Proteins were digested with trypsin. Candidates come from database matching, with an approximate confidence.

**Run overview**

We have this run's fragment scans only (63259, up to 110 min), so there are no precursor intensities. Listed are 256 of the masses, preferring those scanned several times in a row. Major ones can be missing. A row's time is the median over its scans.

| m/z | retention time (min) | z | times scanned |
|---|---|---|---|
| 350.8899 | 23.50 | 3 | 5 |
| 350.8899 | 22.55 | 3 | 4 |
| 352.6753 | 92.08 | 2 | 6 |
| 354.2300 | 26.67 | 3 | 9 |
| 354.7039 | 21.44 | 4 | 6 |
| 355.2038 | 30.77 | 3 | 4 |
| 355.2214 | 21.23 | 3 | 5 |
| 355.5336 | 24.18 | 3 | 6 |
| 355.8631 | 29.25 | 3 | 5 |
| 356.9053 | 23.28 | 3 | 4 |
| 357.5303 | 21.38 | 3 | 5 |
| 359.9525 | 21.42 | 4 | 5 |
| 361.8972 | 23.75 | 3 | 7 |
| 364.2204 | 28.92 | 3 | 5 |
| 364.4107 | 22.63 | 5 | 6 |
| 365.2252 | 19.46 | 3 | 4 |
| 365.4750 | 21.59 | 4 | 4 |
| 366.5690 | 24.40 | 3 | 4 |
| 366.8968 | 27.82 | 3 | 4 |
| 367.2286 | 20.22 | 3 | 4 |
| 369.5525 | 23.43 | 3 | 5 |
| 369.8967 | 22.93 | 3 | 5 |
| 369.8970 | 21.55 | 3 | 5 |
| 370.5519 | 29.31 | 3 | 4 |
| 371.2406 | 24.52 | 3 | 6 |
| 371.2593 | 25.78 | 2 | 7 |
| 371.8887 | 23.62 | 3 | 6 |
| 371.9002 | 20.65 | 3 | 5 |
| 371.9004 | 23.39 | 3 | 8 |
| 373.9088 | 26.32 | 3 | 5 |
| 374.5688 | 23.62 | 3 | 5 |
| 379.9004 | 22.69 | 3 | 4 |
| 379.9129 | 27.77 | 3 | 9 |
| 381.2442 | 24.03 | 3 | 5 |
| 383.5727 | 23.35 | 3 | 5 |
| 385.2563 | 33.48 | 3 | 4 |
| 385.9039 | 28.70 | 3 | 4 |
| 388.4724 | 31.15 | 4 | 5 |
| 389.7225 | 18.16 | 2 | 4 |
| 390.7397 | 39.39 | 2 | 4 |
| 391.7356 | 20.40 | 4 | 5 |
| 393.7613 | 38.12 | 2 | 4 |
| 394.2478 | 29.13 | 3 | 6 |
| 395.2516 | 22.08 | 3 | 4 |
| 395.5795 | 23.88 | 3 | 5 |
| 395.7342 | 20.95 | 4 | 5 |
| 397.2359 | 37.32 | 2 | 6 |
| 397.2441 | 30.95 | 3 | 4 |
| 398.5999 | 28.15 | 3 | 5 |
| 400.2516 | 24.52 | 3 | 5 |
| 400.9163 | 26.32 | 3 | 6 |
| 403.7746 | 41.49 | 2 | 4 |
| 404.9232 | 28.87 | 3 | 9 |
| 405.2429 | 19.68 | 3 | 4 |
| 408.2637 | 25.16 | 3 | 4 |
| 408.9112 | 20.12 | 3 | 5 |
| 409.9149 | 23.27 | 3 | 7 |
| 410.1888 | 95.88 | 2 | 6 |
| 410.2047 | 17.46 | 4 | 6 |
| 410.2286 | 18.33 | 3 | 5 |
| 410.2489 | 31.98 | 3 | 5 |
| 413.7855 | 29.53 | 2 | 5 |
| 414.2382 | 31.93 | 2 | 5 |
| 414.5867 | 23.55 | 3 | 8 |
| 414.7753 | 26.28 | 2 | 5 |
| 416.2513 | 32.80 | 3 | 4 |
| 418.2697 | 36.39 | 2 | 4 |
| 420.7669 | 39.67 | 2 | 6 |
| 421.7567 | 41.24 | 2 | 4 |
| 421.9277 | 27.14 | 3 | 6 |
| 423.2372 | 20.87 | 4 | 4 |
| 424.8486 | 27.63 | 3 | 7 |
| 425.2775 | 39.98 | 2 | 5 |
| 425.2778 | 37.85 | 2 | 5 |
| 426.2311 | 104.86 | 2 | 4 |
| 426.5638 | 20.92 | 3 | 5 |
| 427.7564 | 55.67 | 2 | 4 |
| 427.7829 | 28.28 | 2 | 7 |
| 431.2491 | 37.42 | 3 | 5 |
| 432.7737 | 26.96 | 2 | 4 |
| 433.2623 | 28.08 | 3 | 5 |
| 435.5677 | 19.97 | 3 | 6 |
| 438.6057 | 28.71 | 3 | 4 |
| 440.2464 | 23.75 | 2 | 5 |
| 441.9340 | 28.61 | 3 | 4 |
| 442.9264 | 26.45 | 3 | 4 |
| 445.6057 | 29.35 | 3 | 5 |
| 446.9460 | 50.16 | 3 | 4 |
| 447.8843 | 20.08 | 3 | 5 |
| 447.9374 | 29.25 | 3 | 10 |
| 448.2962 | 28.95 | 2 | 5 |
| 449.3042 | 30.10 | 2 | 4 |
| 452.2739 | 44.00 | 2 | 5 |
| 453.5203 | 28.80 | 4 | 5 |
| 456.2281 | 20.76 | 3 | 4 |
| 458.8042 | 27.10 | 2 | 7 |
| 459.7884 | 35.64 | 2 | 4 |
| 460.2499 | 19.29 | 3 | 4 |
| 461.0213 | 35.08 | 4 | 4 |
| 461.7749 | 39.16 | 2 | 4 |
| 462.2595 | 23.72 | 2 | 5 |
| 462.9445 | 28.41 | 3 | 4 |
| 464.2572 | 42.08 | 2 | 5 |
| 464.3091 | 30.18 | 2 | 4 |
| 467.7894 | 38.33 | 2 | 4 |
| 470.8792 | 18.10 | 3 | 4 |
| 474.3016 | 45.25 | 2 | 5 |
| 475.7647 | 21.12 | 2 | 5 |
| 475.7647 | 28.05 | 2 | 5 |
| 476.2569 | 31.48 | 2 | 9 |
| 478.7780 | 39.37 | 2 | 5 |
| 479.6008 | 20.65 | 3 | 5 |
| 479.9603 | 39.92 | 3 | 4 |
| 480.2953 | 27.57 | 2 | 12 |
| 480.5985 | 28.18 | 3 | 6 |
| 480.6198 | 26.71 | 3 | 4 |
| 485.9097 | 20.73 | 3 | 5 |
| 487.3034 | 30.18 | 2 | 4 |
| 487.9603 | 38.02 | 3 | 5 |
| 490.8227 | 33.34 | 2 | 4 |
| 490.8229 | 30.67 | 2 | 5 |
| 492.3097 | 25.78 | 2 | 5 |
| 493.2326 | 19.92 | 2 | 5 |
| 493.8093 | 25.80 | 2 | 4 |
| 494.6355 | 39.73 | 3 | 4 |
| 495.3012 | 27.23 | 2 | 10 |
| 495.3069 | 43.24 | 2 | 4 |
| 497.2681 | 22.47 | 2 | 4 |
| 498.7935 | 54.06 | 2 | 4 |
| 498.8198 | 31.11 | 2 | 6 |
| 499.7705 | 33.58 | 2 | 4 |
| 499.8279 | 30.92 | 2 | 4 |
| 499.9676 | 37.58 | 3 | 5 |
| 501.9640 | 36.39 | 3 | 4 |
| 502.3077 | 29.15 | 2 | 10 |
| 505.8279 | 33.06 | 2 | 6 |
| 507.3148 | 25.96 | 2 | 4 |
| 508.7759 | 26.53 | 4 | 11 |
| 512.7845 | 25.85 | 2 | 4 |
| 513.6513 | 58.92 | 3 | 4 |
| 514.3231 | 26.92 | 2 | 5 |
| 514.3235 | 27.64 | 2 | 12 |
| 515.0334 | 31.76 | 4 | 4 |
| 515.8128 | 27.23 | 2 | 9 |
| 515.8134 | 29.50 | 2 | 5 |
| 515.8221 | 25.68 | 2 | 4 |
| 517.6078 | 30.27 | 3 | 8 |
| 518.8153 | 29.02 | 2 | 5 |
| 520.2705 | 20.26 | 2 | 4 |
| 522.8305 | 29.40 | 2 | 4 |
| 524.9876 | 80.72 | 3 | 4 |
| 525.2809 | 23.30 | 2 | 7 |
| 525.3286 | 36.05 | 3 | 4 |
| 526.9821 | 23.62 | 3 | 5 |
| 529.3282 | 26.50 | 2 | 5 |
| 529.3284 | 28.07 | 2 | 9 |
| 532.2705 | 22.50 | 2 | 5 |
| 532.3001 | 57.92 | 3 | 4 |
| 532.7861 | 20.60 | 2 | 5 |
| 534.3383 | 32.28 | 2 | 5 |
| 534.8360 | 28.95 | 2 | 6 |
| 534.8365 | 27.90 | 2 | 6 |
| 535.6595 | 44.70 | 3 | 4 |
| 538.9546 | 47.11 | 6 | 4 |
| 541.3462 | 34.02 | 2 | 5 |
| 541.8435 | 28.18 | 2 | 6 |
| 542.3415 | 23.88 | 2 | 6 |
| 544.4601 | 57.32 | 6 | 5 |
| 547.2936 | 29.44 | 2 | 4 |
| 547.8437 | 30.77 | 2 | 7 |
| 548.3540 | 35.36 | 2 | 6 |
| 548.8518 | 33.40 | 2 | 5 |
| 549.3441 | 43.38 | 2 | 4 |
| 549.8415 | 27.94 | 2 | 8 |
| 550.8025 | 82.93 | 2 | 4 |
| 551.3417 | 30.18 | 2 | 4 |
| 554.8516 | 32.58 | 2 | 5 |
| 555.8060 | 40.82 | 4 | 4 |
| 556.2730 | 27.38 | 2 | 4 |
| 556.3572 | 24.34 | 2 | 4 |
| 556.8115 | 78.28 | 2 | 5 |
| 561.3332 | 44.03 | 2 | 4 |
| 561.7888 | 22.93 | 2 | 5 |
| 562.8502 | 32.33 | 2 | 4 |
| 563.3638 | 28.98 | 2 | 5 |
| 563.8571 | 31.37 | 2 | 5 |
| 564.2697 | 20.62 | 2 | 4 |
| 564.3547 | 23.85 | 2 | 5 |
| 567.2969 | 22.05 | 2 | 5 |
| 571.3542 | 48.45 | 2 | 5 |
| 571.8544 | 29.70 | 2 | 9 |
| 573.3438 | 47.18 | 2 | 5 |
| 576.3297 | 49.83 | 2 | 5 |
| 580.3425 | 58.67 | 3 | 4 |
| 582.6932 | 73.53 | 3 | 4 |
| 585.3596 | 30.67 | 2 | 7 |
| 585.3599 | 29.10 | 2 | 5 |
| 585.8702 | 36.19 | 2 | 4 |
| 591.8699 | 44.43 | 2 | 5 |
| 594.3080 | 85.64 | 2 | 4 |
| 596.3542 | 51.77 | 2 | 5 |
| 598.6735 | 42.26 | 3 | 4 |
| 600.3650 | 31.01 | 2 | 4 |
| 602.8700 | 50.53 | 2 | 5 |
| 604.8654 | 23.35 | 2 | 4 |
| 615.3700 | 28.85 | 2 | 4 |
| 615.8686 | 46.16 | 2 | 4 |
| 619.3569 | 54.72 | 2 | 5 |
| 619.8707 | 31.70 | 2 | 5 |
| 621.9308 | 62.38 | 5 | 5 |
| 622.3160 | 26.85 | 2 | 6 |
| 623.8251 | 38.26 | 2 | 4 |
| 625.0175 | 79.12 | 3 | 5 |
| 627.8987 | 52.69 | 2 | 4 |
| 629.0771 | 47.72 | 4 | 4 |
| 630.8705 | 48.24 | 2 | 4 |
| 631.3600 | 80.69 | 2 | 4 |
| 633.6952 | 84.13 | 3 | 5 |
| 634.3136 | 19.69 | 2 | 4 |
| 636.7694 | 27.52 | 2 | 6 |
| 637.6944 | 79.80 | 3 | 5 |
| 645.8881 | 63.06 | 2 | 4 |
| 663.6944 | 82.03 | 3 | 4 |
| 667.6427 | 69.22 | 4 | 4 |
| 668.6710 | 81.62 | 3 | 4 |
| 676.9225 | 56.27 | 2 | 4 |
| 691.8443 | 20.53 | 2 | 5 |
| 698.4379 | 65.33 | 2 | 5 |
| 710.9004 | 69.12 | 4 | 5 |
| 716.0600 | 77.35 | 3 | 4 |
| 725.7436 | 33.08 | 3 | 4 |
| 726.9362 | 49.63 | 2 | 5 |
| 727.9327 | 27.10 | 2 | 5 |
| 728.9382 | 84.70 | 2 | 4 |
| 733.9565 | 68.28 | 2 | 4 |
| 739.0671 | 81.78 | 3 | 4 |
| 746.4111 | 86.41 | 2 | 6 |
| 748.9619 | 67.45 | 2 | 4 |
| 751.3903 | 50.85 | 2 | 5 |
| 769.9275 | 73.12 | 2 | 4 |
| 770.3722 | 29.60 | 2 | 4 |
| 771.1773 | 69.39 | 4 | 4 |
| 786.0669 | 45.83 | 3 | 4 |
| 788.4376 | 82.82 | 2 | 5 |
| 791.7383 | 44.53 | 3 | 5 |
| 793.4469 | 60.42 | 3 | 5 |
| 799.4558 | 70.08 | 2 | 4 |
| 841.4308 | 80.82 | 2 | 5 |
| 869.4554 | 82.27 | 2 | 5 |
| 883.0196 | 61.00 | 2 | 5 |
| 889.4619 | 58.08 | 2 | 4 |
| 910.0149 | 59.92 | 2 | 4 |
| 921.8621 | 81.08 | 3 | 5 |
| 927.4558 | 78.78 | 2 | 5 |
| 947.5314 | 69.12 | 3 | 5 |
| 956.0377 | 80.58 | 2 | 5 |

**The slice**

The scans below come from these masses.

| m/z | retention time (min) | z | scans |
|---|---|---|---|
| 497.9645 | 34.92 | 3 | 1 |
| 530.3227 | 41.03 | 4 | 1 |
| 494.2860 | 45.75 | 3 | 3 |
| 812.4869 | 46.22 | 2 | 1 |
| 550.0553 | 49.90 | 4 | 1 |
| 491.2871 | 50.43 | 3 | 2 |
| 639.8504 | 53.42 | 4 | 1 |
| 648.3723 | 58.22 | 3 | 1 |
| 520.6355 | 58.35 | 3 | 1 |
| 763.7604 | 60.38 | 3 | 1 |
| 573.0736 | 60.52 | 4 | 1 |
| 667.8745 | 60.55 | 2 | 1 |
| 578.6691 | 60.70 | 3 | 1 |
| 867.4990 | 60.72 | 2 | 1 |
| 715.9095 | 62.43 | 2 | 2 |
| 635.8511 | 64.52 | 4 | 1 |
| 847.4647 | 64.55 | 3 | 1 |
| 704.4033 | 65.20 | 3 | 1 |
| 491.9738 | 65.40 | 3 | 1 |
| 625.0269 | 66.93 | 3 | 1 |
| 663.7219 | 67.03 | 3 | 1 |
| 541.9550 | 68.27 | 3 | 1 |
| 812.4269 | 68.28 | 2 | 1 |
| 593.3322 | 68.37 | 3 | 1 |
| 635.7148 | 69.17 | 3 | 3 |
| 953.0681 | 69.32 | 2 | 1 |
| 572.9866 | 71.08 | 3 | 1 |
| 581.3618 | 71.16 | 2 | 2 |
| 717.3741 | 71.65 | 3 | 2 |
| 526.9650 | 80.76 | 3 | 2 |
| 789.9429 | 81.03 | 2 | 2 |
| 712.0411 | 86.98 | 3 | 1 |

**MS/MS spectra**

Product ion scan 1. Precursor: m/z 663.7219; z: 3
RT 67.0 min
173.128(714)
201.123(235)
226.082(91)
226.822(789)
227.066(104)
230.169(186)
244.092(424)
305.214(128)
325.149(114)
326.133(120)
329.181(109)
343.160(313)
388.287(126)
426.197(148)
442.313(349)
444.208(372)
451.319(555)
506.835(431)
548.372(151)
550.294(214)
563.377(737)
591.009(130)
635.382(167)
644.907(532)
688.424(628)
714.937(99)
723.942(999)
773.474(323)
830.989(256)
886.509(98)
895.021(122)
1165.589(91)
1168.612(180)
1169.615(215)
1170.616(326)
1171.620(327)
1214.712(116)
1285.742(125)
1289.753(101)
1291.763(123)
Candidate peptides:
1. TVQDVASYLEK[TMTpro]K[TMTpro] [0.99]
What each peak is: y1 (451.319), y2++ (442.313), y3++ (506.835), y4++ (563.377), y5++ (644.907), y6++ (688.424), y7++ (723.942), y8++ (773.474), y9++ (830.989), y10++ (895.021), b2 (201.123), b3 (329.181), b4 (444.208), y7-H2O++ (714.937), y10-NH3++ (886.509), b4-H2O (426.197), a2 (173.128), int QD (244.092), int VQD (343.160), cleaved tag (305.214)

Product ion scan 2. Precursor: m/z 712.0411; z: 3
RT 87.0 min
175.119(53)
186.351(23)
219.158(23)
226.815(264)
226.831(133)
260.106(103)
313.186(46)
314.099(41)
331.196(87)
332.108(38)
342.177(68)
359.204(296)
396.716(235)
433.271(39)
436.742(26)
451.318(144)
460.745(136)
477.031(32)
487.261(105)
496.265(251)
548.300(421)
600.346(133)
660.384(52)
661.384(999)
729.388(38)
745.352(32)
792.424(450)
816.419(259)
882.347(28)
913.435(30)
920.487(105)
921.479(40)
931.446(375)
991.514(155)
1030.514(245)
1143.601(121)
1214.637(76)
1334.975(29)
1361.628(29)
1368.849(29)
Candidate peptides:
1. [TMTpro]-GADLMQALVDSELQPSR [0.99]
What each peak is: y1 (175.119), y3 (359.204), y4 (487.261), y5 (600.346), y6 (729.388), y7 (816.419), y8 (931.446), y9 (1030.514), y10 (1143.601), y11 (1214.637), b2 (433.271), b3 (548.300), b4 (661.384), b5 (792.424), b6 (920.487), b7 (991.514), y3-NH3 (342.177), y8-H2O (913.435), int MQ (260.106), int QAL (313.186), int DSE-H2O (314.099), int DSE (332.108)

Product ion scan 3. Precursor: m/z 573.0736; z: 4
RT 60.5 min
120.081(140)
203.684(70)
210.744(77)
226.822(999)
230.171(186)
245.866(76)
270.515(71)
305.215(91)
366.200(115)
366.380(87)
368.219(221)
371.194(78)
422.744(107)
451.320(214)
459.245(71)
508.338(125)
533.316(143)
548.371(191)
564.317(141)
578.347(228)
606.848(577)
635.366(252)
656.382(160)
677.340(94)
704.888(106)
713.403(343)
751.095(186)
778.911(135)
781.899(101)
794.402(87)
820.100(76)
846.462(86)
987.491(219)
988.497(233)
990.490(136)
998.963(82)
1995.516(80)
Candidate peptides:
1. [TMTpro]-TTAGTQNVFEISEK[TMTpro]R [0.90]
What each peak is: y6++ (533.316), y7++ (606.848), y8++ (656.382), y9++ (713.403), b3 (578.347), b4 (635.366), y9-NH3++ (704.888), b6-H2O (846.462), F immonium (120.081), cleaved tag (305.215)

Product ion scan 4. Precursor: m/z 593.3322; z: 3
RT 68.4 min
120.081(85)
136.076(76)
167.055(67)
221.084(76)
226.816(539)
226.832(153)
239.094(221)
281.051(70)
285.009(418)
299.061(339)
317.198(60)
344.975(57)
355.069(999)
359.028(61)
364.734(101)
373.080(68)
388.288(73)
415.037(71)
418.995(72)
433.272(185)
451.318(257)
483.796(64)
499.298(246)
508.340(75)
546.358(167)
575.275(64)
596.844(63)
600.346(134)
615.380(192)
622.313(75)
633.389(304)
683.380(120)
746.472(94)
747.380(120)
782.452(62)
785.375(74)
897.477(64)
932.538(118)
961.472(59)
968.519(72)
Candidate peptides:
1. [TMTpro]-QLSIADVM[Oxidation]TPGGIR [0.99]
What each peak is: y5 (499.298), y6 (600.346), y7 (747.380), y9 (961.472), b1 (433.272), b2 (546.358), b3 (633.389), b4 (746.472), b6 (932.538), y7-CH4SO (683.380), y8-CH4SO (782.452), y9-CH4SO (897.477), y10-CH4SO (968.519), b3-H2O (615.380)

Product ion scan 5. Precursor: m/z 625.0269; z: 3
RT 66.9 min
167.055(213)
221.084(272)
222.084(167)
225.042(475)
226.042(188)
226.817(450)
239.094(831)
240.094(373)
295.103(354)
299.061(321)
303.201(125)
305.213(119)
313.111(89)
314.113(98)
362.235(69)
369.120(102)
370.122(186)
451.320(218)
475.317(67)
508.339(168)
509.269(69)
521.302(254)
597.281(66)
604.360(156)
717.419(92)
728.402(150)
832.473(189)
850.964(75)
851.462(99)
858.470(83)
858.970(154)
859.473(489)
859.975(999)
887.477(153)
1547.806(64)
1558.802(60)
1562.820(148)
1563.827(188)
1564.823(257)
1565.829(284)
Candidate peptides:
1. [TMTpro]-GLEIDAFSREK[TMTpro] [0.90]
What each peak is: y1 (451.320), y6++ (521.302), b1 (362.235), b2 (475.317), b3 (604.360), b5 (832.473), cleaved tag (305.213)

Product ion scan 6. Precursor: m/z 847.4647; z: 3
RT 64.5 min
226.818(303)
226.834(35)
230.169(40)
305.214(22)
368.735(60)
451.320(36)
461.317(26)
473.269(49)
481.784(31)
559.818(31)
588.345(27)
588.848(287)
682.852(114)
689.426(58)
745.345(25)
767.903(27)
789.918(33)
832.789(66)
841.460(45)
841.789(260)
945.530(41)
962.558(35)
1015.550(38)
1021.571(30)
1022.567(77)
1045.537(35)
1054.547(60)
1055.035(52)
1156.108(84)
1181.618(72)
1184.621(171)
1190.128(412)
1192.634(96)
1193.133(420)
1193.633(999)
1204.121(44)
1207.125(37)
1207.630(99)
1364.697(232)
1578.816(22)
Candidate peptides:
1. [TMTpro]-RVEAVMAGMDITPEREK[TMTpro] [0.90]
What each peak is: y1 (451.320), y3++ (368.735), y5 (962.558), y5++ (481.784), y7++ (588.848), b1 (461.317), b3 (689.426), b8++ (559.818), b10 (1364.697), b10++ (682.852), b12 (1578.816), b12++ (789.918), b16++ (1045.537), y5-NH3 (945.530), y5-NH3++ (473.269), parent-H2O+++ (841.460), parent-NH3+++ (841.789), cleaved tag (305.214)

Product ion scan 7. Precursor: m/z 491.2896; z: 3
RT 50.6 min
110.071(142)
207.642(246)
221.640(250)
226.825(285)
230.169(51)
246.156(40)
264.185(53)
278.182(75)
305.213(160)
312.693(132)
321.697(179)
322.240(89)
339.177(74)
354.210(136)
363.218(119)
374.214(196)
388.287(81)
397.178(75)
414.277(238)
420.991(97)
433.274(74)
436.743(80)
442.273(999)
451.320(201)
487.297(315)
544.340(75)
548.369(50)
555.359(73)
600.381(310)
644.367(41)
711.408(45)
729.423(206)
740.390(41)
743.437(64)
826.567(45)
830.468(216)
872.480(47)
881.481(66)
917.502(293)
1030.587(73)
Candidate peptides:
1. [TMTpro]-HLSTEIIQAR [0.99]
What each peak is: y2 (246.156), y3 (374.214), y4 (487.297), y5 (600.381), y6 (729.423), y7 (830.468), y8 (917.502), y9 (1030.587), b1 (442.273), b1++ (221.640), b2 (555.359), b2++ (278.182), b3++ (321.697), b4 (743.437), b5 (872.480), b5++ (436.743), y6-H2O (711.408), b3-H2O++ (312.693), b4-H2O++ (363.218), a1 (414.277), H immonium (110.071), cleaved tag (305.213)

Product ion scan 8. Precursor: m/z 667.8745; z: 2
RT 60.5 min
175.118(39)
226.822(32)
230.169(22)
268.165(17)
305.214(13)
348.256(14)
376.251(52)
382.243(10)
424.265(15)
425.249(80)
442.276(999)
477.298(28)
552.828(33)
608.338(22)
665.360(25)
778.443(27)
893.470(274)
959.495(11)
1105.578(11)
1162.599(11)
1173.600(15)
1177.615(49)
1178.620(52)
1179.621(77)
Candidate peptides:
1. [TMTpro]-ATMGLDPGLR [0.99]
What each peak is: y1 (175.118), y4 (442.276), y9 (959.495), b1 (376.251), b2 (477.298), b3 (608.338), b4 (665.360), b5 (778.443), b6 (893.470), y4-H2O (424.265), y4-NH3 (425.249), a1 (348.256), int PGL (268.165), cleaved tag (305.214)

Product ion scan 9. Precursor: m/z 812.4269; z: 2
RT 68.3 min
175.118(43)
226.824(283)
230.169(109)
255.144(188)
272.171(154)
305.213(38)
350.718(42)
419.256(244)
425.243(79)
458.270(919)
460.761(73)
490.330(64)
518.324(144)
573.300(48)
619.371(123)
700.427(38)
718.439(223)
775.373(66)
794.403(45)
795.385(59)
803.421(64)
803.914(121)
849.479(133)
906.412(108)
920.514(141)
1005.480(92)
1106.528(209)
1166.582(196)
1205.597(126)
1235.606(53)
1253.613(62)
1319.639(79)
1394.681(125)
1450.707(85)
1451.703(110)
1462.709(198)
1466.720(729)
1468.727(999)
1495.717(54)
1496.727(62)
Candidate peptides:
1. [TMTpro]-NVTVMAMDSVPR [0.99]
What each peak is: y1 (175.118), y2 (272.171), y4 (458.270), y5 (573.300), y7 (775.373), y8 (906.412), y9 (1005.480), y10 (1106.528), y11 (1205.597), b1 (419.256), b2 (518.324), b3 (619.371), b4 (718.439), b5 (849.479), b6 (920.514), b8 (1166.582), b9 (1253.613), y2-NH3 (255.144), b4-H2O (700.427), b9-H2O (1235.606), a2 (490.330), parent-H2O++ (803.421), parent-NH3++ (803.914), cleaved tag (305.213)

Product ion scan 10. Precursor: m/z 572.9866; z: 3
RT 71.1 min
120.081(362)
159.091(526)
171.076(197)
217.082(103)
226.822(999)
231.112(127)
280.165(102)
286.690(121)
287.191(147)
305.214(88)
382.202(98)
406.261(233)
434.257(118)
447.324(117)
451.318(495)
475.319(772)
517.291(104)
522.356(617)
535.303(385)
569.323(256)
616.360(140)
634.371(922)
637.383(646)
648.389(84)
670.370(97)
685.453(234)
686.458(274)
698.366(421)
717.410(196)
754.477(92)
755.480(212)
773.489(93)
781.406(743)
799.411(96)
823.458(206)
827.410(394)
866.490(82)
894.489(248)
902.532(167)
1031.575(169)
Candidate peptides:
1. [TMTpro]-ETVM[Oxidation]LWDAK[TMTpro] [0.99]
What each peak is: y1 (451.318), y2 (522.356), y3 (637.383), y4 (823.458), b1 (434.257), b2 (535.303), b3 (634.371), b4 (781.406), b5 (894.489), b2-H2O (517.291), b3-H2O (616.360), b4-CH4SO (717.410), a1 (406.261), a5 (866.490), W immonium (159.091), cleaved tag (305.214)

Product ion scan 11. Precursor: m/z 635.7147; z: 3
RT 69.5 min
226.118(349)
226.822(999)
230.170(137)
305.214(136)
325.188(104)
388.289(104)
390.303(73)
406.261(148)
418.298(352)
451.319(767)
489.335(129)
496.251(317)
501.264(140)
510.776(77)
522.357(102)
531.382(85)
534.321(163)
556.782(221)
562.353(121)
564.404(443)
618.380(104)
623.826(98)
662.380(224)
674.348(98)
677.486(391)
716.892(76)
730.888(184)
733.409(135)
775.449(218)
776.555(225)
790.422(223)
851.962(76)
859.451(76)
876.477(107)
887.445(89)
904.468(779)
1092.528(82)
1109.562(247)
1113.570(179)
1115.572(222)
Candidate peptides:
1. [TMTpro]-IAEDGNPQVLIK[TMTpro] [0.99]
What each peak is: y1 (451.319), y2 (564.404), y3 (677.486), y4 (776.555), b1 (418.298), b2 (489.335), b3 (618.380), b4 (733.409), b5 (790.422), b6 (904.468), b6-NH3 (887.445), a1 (390.303), a6 (876.477), int PQ (226.118), int PQV (325.188), cleaved tag (305.214)

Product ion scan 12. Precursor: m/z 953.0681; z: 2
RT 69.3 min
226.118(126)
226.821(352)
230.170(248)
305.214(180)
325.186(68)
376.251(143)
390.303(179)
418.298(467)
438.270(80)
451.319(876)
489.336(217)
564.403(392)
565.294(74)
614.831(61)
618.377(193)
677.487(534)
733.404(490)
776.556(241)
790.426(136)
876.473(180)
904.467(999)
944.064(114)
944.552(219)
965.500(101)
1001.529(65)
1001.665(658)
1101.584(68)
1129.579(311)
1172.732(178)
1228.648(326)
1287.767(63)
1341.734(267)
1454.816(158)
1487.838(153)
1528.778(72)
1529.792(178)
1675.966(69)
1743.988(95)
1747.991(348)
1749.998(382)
Same neutral mass as scan 11, at another charge and at about the same time. Recurring here: that scan's b3, b4, b5, b6, y1, y2, y3 and y4.
Candidate peptides:
1. [TMTpro]-IAEDGNPQVLIK[TMTpro] [0.99]
What each peak is: y1 (451.319), y2 (564.403), y3 (677.487), y4 (776.556), y6 (1001.665), y8 (1172.732), y9 (1287.767), y11 (1487.838), b1 (418.298), b2 (489.336), b3 (618.377), b4 (733.404), b5 (790.426), b6 (904.467), b7 (1001.529), b8 (1129.579), b9 (1228.648), b10 (1341.734), b11 (1454.816), a1 (390.303), a6 (876.473), a8 (1101.584), parent-H2O++ (944.064), parent-NH3++ (944.552), int PQ (226.118), int PQV (325.186), int PQVL (438.270), cleaved tag (305.214)

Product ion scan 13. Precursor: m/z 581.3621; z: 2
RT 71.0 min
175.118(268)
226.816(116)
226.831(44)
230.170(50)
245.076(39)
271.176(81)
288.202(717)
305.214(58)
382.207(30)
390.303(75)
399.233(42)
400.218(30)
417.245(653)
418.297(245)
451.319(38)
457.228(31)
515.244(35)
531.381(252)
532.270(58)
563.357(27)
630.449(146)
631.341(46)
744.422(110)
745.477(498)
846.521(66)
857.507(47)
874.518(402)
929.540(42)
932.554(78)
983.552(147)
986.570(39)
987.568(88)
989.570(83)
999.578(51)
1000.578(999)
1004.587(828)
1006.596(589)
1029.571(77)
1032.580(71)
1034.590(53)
Candidate peptides:
1. [TMTpro]-LLVDEIR [0.99]
What each peak is: y1 (175.118), y2 (288.202), y3 (417.245), y4 (532.270), y5 (631.341), y6 (744.422), b1 (418.297), b2 (531.381), b3 (630.449), b4 (745.477), b5 (874.518), y2-NH3 (271.176), y3-H2O (399.233), y3-NH3 (400.218), y4-NH3 (515.244), a1 (390.303), a5 (846.521), int DE (245.076), int LVDE (457.228), cleaved tag (305.214)

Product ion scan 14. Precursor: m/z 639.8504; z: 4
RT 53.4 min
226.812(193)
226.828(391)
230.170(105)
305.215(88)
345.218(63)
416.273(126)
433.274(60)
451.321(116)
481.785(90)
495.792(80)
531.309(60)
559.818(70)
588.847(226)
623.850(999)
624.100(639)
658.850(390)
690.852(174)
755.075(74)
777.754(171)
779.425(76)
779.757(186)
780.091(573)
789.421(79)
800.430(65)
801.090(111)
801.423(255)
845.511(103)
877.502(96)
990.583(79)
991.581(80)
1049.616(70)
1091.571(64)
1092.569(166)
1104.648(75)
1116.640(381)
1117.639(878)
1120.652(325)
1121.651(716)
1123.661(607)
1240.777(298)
Compared with scan 6, the neutral mass is about 16.00 Da heavier. The peaks in common include that scan's b8++, y1, y5++ and y7++. Moved by the same mass, divided by the ion's charge: that scan's b10++ to 690.852.
Candidate peptides:
1. [TMTpro]-RVEAVMAGM[Oxidation]DITPEREK[TMTpro] [0.90]
What each peak is: y1 (451.321), y5++ (481.785), y7++ (588.847), b3++ (345.218), b6 (990.583), b6++ (495.792), b7++ (531.309), b8++ (559.818), b10++ (690.852), parent-CH4SO++++ (623.850), cleaved tag (305.215), parent-CH4SO++++ 13C (624.100), b6 13C (991.581)

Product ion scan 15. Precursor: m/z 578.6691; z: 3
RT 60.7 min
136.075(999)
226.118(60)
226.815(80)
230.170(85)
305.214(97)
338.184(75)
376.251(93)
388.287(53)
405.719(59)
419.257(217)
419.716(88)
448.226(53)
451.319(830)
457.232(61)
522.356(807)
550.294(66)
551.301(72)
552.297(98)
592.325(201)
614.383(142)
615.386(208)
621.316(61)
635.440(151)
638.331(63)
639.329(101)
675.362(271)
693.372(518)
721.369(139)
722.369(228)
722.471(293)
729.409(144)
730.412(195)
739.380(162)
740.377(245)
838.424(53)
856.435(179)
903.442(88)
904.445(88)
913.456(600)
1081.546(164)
Candidate peptides:
1. [TMTpro]-ASETYGVSLAK[TMTpro] [0.99]
What each peak is: y1 (451.319), y2 (522.356), y3 (635.440), y4 (722.471), b1 (376.251), b3 (592.325), b4 (693.372), b5 (856.435), b6 (913.456), b4-H2O (675.362), b5-H2O (838.424), b8-H2O (1081.546), Y immonium (136.075), cleaved tag (305.214)

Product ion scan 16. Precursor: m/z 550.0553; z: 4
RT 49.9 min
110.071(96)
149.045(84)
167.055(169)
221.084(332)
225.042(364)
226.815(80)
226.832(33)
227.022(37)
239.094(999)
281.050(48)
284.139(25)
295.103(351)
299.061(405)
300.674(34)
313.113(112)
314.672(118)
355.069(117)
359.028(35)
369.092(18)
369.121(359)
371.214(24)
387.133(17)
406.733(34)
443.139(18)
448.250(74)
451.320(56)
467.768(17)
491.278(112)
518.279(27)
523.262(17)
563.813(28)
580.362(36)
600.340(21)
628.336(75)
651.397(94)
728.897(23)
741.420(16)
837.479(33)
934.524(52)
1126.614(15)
Candidate peptides:
1. [TMTpro]-GEHIATVNHPWAEK[TMTpro] [0.99]
What each peak is: y1 (451.320), y2 (580.362), y3 (651.397), y4 (837.479), y5 (934.524), y5++ (467.768), y10++ (728.897), b2 (491.278), b3 (628.336), b3++ (314.672), b4 (741.420), b4++ (371.214), b5++ (406.733), b8 (1126.614), b8++ (563.813), b6-H2O++ (448.250), a3 (600.340), H immonium (110.071)

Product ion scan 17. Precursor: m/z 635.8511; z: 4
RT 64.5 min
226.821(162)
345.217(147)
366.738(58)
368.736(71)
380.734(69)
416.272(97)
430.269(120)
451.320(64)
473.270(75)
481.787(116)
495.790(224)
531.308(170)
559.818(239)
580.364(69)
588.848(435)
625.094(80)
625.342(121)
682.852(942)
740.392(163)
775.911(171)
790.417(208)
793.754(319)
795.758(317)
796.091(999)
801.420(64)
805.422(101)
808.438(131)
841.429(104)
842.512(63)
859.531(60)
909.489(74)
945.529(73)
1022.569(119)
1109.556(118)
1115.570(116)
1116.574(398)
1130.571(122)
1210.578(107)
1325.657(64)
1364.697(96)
The same neutral mass as scan 6, in a different charge state and at about the same time. The peaks in common include that scan's b8++, b10, b10++, y1, y3++, y5++ and y7++.
Candidate peptides:
1. [TMTpro]-RVEAVMAGMDITPEREK[TMTpro] [0.99]
What each peak is: y1 (451.320), y2 (580.364), y3++ (368.736), y5++ (481.787), y7++ (588.848), y10++ (740.392), y11++ (775.911), y12++ (841.429), b3++ (345.217), b4++ (380.734), b5 (859.531), b5++ (430.269), b6++ (495.790), b7++ (531.308), b8++ (559.818), b9++ (625.342), b10 (1364.697), b10++ (682.852), y5-NH3 (945.529), y5-NH3++ (473.270), b5-NH3 (842.512)

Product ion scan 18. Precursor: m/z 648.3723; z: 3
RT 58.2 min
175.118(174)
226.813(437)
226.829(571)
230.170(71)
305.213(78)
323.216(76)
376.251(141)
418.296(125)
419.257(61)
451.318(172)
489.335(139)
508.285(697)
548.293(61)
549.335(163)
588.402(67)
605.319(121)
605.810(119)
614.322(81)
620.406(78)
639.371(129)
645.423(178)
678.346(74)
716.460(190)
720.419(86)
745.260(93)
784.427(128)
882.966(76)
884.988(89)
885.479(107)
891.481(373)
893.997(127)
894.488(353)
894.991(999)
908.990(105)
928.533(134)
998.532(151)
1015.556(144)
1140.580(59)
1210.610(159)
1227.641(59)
Candidate peptides:
1. [TMTpro]-ALVGAPDGSQIIRGER [0.90]
What each peak is: y1 (175.118), y9 (1015.556), y9++ (508.285), y11 (1227.641), y11++ (614.322), y13++ (678.346), y15++ (784.427), b1 (376.251), b2 (489.335), b3 (588.402), b4 (645.423), b5 (716.460), b7 (928.533), b15++ (884.988), y9-NH3 (998.532), y11-NH3 (1210.610), y11-H2O++ (605.319), y11-NH3++ (605.810), cleaved tag (305.213)

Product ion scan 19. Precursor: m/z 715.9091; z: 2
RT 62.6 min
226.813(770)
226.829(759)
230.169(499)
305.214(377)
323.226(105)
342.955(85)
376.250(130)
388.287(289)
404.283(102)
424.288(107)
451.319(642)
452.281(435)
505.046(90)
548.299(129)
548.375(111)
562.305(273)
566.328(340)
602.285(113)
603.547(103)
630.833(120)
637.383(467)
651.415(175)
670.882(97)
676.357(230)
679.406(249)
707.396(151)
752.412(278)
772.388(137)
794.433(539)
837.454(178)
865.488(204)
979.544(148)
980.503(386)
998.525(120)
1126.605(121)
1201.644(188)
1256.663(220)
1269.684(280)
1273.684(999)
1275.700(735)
Candidate peptides:
1. [TMTpro]-FNIDADK[TMTpro] [0.99]
What each peak is: y1 (451.319), y3 (637.383), y4 (752.412), y6 (979.544), b1 (452.281), b2 (566.328), b3 (679.406), b4 (794.433), b5 (865.488), b6 (980.503), a1 (424.288), a3 (651.415), parent-NH3++ (707.396), cleaved tag (305.214)

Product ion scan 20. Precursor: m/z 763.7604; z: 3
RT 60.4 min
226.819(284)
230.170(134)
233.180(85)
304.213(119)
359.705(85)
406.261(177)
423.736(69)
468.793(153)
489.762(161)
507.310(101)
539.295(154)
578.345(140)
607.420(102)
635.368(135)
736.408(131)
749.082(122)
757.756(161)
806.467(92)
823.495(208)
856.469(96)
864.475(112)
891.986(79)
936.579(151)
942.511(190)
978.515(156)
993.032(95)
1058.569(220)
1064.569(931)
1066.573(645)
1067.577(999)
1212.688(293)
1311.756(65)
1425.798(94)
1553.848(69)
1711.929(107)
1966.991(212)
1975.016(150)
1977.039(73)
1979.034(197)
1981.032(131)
Candidate peptides:
1. [TMTpro]-TTAGTQNVFEISEK[TMTpro]R [0.99]
What each peak is: y2 (607.420), y2++ (304.213), y4 (823.495), y5 (936.579), y5++ (468.793), y7 (1212.688), y8 (1311.756), y9 (1425.798), y10 (1553.848), y12 (1711.929), y12++ (856.469), y13++ (891.986), y14++ (942.511), b1 (406.261), b2 (507.310), b3 (578.345), b4 (635.368), b5 (736.408), b6 (864.475), b7 (978.515), y4-NH3 (806.467), parent-H2O+++ (757.756)

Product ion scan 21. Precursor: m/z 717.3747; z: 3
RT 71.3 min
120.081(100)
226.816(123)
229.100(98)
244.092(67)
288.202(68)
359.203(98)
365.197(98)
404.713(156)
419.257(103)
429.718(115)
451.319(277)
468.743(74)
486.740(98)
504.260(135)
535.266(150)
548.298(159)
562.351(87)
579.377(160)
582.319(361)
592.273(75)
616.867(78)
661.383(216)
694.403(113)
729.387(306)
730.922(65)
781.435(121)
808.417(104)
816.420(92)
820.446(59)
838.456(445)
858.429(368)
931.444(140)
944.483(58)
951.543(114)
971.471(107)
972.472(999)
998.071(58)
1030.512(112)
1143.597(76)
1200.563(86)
Against scan 2, this peptide measures about 16.00 Da heavier. Recurring here: that scan's b3, b4, y3, y6, y7, y8, y9 and y10. Shifted by that mass: scan 2's b5 to 808.417.
Candidate peptides:
1. [TMTpro]-GADLM[Oxidation]QALVDSELQPSR [0.99]
What each peak is: y3 (359.203), y6 (729.387), y6++ (365.197), y7 (816.420), y8 (931.444), y9 (1030.512), y10 (1143.597), b3 (548.298), b4 (661.383), b5 (808.417)
Looks chimeric with: [TMTpro]-NYFENPMIGSDQK[TMTpro] [z=3] - y1 (451.319), y2 (579.377), b2 (582.319), y3 (694.403), y4 (781.435), y5 (838.456), b4 (858.429), y6 (951.543), b5 (972.472), b7 (1200.563)

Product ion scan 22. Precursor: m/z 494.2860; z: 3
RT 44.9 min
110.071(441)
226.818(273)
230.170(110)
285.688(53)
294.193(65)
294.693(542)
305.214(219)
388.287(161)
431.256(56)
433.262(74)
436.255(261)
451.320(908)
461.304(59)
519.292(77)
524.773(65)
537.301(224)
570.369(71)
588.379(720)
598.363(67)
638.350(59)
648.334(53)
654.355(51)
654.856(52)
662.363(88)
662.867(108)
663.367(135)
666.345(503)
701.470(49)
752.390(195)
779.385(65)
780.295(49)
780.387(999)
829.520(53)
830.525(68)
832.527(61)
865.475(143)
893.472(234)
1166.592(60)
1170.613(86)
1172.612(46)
Candidate peptides:
1. [TMTpro]-MTENIHK[TMTpro] [0.99]
What each peak is: y1 (451.320), y2 (588.379), y2++ (294.693), b1 (436.255), b2 (537.301), b3 (666.345), b4 (780.387), b5 (893.472), y2-H2O (570.369), b2-H2O (519.292), b3-H2O (648.334), a3 (638.350), a4 (752.390), a5 (865.475), H immonium (110.071), cleaved tag (305.214)

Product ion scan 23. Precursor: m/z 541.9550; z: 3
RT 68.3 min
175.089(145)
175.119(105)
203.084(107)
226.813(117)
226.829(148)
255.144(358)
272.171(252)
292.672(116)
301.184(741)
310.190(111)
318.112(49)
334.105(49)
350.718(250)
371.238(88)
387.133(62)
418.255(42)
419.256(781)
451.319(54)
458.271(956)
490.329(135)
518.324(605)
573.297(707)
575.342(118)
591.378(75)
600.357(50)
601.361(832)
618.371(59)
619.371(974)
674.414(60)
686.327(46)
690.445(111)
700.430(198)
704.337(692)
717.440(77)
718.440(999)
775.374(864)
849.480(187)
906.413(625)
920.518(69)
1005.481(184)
The same neutral mass as scan 9, in a different charge state and at about the same time. Recurring here: that scan's b6, y1, y2, y4, y5, y7, y8 and y9.
Candidate peptides:
1. [TMTpro]-NVTVMAMDSVPR [0.99]
What each peak is: y1 (175.119), y2 (272.171), y3 (371.238), y4 (458.271), y5 (573.297), y6 (704.337), y7 (775.374), y8 (906.413), y9 (1005.481), b1 (419.256), b2 (518.324), b3 (619.371), b4 (718.440), b5 (849.480), b6 (920.518), y2-NH3 (255.144), y6-H2O (686.327), b3-H2O (601.361), b4-H2O (700.430), a2 (490.329), a3 (591.378), a4 (690.445), int MA-CO (175.089), int MA (203.084), int AMD (318.112), int MDS (334.105)

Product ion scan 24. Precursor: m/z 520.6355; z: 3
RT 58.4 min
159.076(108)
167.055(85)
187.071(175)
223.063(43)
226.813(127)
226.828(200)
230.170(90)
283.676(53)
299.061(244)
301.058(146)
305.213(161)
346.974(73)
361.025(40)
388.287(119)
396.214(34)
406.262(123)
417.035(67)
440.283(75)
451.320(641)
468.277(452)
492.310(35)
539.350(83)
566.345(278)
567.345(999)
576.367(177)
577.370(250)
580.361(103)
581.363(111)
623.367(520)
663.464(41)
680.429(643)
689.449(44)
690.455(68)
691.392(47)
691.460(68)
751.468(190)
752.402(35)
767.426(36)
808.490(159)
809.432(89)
Candidate peptides:
1. [TMTpro]-YVLAGEGN[Deamidated]K[TMTpro] [0.99]
What each peak is: y1 (451.320), y2 (566.345), y2++ (283.676), y3 (623.367), y5 (809.432), b1 (468.277), b2 (567.345), b3 (680.429), b4 (751.468), b5 (808.490), y5-H2O++ (396.214), a1 (440.283), a2 (539.350), int GE-CO (159.076), int GE (187.071), cleaved tag (305.213)

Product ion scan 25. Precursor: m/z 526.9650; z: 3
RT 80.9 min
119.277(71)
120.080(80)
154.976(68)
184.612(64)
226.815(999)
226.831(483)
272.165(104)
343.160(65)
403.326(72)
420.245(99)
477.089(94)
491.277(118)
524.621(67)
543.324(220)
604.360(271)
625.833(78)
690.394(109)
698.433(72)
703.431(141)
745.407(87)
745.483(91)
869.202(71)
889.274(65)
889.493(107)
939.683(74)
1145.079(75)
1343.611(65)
Candidate peptides:
1. [TMTpro]-DALVADFPGLTR [0.99]
What each peak is: y5 (543.324), y5++ (272.165), y6 (690.394), b1 (420.245), b2 (491.277), b3 (604.360), b4 (703.431), b6 (889.493), F immonium (120.080)

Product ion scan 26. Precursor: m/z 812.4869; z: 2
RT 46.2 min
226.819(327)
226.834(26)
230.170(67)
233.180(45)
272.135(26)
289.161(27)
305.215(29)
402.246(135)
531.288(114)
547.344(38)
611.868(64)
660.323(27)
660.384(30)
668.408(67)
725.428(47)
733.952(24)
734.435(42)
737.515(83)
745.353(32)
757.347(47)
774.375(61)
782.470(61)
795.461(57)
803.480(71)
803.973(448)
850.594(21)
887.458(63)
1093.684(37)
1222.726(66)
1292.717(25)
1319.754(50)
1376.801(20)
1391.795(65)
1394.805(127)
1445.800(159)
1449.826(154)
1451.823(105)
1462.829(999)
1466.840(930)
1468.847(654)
Candidate peptides:
1. [TMTpro]-K[TMTpro]LNEELNR [0.99]
What each peak is: y2 (289.161), y3 (402.246), y4 (531.288), y5 (660.323), y6 (774.375), y7 (887.458), b1 (737.515), b2 (850.594), b4 (1093.684), b4++ (547.344), b5 (1222.726), b5++ (611.868), b6++ (668.408), b7++ (725.428), y2-NH3 (272.135), y6-NH3 (757.347), parent-H2O++ (803.480), parent-NH3++ (803.973), cleaved tag (305.215)

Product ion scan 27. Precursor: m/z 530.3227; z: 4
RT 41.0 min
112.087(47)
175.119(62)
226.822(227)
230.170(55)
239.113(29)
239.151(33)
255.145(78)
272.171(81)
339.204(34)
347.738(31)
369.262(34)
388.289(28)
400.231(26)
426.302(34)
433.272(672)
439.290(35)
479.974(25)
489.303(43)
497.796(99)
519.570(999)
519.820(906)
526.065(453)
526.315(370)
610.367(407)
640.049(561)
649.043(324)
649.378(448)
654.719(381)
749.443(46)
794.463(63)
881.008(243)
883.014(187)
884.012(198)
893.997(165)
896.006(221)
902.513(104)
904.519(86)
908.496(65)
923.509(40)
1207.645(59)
Candidate peptides:
1. [TMTpro]-K[TMTpro]RTEEVRPLQPR picked at isotope +1 [0.90]
What each peak is: y1 (175.119), y2 (272.171), y3 (400.231), y5 (610.367), y7++ (433.272), y8++ (497.796), b1++ (369.262), y2-NH3 (255.145), y6-NH3 (749.443), y10-NH3 (1207.645), int PLQ (339.204), R-NH3 immonium (112.087)

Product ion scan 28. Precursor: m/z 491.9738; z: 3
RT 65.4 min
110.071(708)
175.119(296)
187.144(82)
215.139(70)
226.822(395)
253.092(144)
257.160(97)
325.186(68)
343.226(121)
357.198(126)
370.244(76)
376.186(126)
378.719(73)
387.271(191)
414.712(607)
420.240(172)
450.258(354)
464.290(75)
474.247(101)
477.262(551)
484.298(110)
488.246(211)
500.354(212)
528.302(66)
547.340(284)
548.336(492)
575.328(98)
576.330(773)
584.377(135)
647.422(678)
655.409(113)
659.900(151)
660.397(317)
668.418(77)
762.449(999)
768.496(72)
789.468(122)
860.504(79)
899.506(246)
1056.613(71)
Candidate peptides:
1. [TMTpro]-IEIEAIAVRR [0.90]
What each peak is: y1 (175.119), y6++ (343.226), y8++ (464.290), y9 (1056.613), b2 (547.340), b4 (789.468), b5 (860.504), y4-NH3 (484.298), y6-NH3 (668.418)

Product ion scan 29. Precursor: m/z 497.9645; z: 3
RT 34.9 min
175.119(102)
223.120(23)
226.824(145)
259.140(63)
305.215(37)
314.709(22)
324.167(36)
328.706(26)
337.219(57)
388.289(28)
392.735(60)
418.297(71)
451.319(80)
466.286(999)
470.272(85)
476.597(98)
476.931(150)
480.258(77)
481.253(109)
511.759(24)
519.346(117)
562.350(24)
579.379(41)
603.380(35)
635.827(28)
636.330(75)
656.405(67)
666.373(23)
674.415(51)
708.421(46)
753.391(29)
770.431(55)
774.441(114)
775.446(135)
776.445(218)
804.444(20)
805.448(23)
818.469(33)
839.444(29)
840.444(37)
Candidate peptides:
1. [TMTpro]-LTHQEQK[TMTpro] [0.99]
What each peak is: y1 (451.319), y2 (579.379), y3 (708.421), b1 (418.297), b2 (519.346), b3 (656.405), b3++ (328.706), b4++ (392.735), y2-NH3 (562.350), y4-H2O (818.469), cleaved tag (305.215)

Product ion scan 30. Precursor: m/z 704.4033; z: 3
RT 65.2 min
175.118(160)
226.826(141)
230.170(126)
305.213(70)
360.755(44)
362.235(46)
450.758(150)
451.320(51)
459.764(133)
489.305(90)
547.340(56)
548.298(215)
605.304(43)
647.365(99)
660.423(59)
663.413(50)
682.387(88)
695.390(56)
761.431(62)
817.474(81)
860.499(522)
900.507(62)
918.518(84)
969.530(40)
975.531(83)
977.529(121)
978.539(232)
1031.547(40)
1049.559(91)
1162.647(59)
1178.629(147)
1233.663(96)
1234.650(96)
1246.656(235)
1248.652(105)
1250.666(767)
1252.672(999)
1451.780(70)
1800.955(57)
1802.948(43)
Candidate peptides:
1. [TMTpro]-ELISNASDAADK[TMTpro]LR [0.90]
What each peak is: y1 (175.118), y3++ (360.755), y6++ (489.305), y11 (1451.780), b2 (547.340), b3 (660.423), y9-NH3 (1233.663), cleaved tag (305.213)
Looks chimeric with: [TMTpro]-GADVGITMIAR [z=2] - b3 (548.298), b4 (647.365), y7 (761.431), b6 (817.474), y8 (860.499), b7 (918.518), y9 (975.531), b8 (1049.559), b9 (1162.647)

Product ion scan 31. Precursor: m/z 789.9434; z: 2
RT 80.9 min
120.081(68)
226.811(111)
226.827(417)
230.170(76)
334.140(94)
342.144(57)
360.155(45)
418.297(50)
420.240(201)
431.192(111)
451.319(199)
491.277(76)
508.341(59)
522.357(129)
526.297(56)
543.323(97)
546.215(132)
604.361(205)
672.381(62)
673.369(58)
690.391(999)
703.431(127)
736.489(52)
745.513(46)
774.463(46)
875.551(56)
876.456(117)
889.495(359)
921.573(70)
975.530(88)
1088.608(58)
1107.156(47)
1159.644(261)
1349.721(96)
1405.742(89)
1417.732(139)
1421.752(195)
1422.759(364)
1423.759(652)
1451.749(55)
The same neutral mass as scan 25, in a different charge state and at about the same time. Recurring here: that scan's b1, b2, b3, b4, b6, y5 and y6.
Candidate peptides:
1. [TMTpro]-DALVADFPGLTR [0.99]
What each peak is: y5 (543.323), y6 (690.391), y8 (876.456), y9 (975.530), y10 (1088.608), y11 (1159.644), b1 (420.240), b2 (491.277), b3 (604.361), b4 (703.431), b5 (774.463), b6 (889.495), y5-NH3 (526.297), y6-H2O (672.381), y6-NH3 (673.369), int ADF (334.140), int DFP (360.155), int ADFP (431.192), F immonium (120.081)

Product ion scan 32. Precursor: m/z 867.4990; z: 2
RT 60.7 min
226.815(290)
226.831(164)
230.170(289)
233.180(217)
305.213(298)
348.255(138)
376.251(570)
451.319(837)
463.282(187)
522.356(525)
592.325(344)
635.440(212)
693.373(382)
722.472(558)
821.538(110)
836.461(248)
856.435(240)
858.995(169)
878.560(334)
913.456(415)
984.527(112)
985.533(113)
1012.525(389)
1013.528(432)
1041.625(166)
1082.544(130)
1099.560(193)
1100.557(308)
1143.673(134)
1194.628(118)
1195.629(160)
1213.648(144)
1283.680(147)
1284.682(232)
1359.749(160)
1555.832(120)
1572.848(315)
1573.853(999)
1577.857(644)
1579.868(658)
The same neutral mass as scan 15, in a different charge state and at about the same time. Shared peaks include scan 15's b3, b4, b5, b6, y1, y2, y3 and y4.
Candidate peptides:
1. [TMTpro]-ASETYGVSLAK[TMTpro] [0.99]
What each peak is: y1 (451.319), y2 (522.356), y3 (635.440), y4 (722.472), y5 (821.538), y6 (878.560), y7 (1041.625), b1 (376.251), b2 (463.282), b3 (592.325), b4 (693.373), b5 (856.435), b6 (913.456), b7 (1012.525), b8 (1099.560), b10 (1283.680), b9-H2O (1194.628), a1 (348.255), a7 (984.527), cleaved tag (305.213), a7 13C (985.533), b7 13C (1013.528), b9-H2O 13C (1195.629), b10 13C (1284.682)

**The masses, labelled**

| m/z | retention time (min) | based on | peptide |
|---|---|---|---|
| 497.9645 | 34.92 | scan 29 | [TMTpro]-LTHQEQK[TMTpro] |
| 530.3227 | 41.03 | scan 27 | [TMTpro]-K[TMTpro]RTEEVRPLQPR picked at isotope +1 |
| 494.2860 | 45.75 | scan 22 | [TMTpro]-MTENIHK[TMTpro] |
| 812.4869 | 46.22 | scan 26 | [TMTpro]-K[TMTpro]LNEELNR |
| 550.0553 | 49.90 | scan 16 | [TMTpro]-GEHIATVNHPWAEK[TMTpro] |
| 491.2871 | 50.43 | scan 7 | [TMTpro]-HLSTEIIQAR |
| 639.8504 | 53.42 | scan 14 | [TMTpro]-RVEAVMAGM[Oxidation]DITPEREK[TMTpro] |
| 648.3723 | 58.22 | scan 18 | [TMTpro]-ALVGAPDGSQIIRGER |
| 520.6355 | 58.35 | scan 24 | [TMTpro]-YVLAGEGN[Deamidated]K[TMTpro] |
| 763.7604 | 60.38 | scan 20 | [TMTpro]-TTAGTQNVFEISEK[TMTpro]R |
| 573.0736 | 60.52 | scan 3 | [TMTpro]-TTAGTQNVFEISEK[TMTpro]R |
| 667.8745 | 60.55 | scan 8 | [TMTpro]-ATMGLDPGLR |
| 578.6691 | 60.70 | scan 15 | [TMTpro]-ASETYGVSLAK[TMTpro] |
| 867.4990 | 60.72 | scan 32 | [TMTpro]-ASETYGVSLAK[TMTpro] |
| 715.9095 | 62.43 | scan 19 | [TMTpro]-FNIDADK[TMTpro] |
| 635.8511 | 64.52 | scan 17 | [TMTpro]-RVEAVMAGMDITPEREK[TMTpro] |
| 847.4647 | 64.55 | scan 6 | [TMTpro]-RVEAVMAGMDITPEREK[TMTpro] |
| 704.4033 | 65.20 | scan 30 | [TMTpro]-ELISNASDAADK[TMTpro]LR |
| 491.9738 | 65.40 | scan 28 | [TMTpro]-IEIEAIAVRR |
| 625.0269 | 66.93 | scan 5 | [TMTpro]-GLEIDAFSREK[TMTpro] |
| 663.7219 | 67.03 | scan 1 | TVQDVASYLEK[TMTpro]K[TMTpro] |
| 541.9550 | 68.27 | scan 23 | [TMTpro]-NVTVMAMDSVPR |
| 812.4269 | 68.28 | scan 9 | [TMTpro]-NVTVMAMDSVPR |
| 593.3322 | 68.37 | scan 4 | [TMTpro]-QLSIADVM[Oxidation]TPGGIR |
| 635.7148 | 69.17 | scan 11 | [TMTpro]-IAEDGNPQVLIK[TMTpro] |
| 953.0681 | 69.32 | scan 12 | [TMTpro]-IAEDGNPQVLIK[TMTpro] |
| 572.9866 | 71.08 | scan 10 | [TMTpro]-ETVM[Oxidation]LWDAK[TMTpro] |
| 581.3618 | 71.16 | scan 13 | [TMTpro]-LLVDEIR |
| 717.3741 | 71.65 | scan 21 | [TMTpro]-GADLM[Oxidation]QALVDSELQPSR |
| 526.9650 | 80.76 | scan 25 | [TMTpro]-DALVADFPGLTR |
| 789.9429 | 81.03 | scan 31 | [TMTpro]-DALVADFPGLTR |
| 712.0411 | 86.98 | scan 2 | [TMTpro]-GADLMQALVDSELQPSR |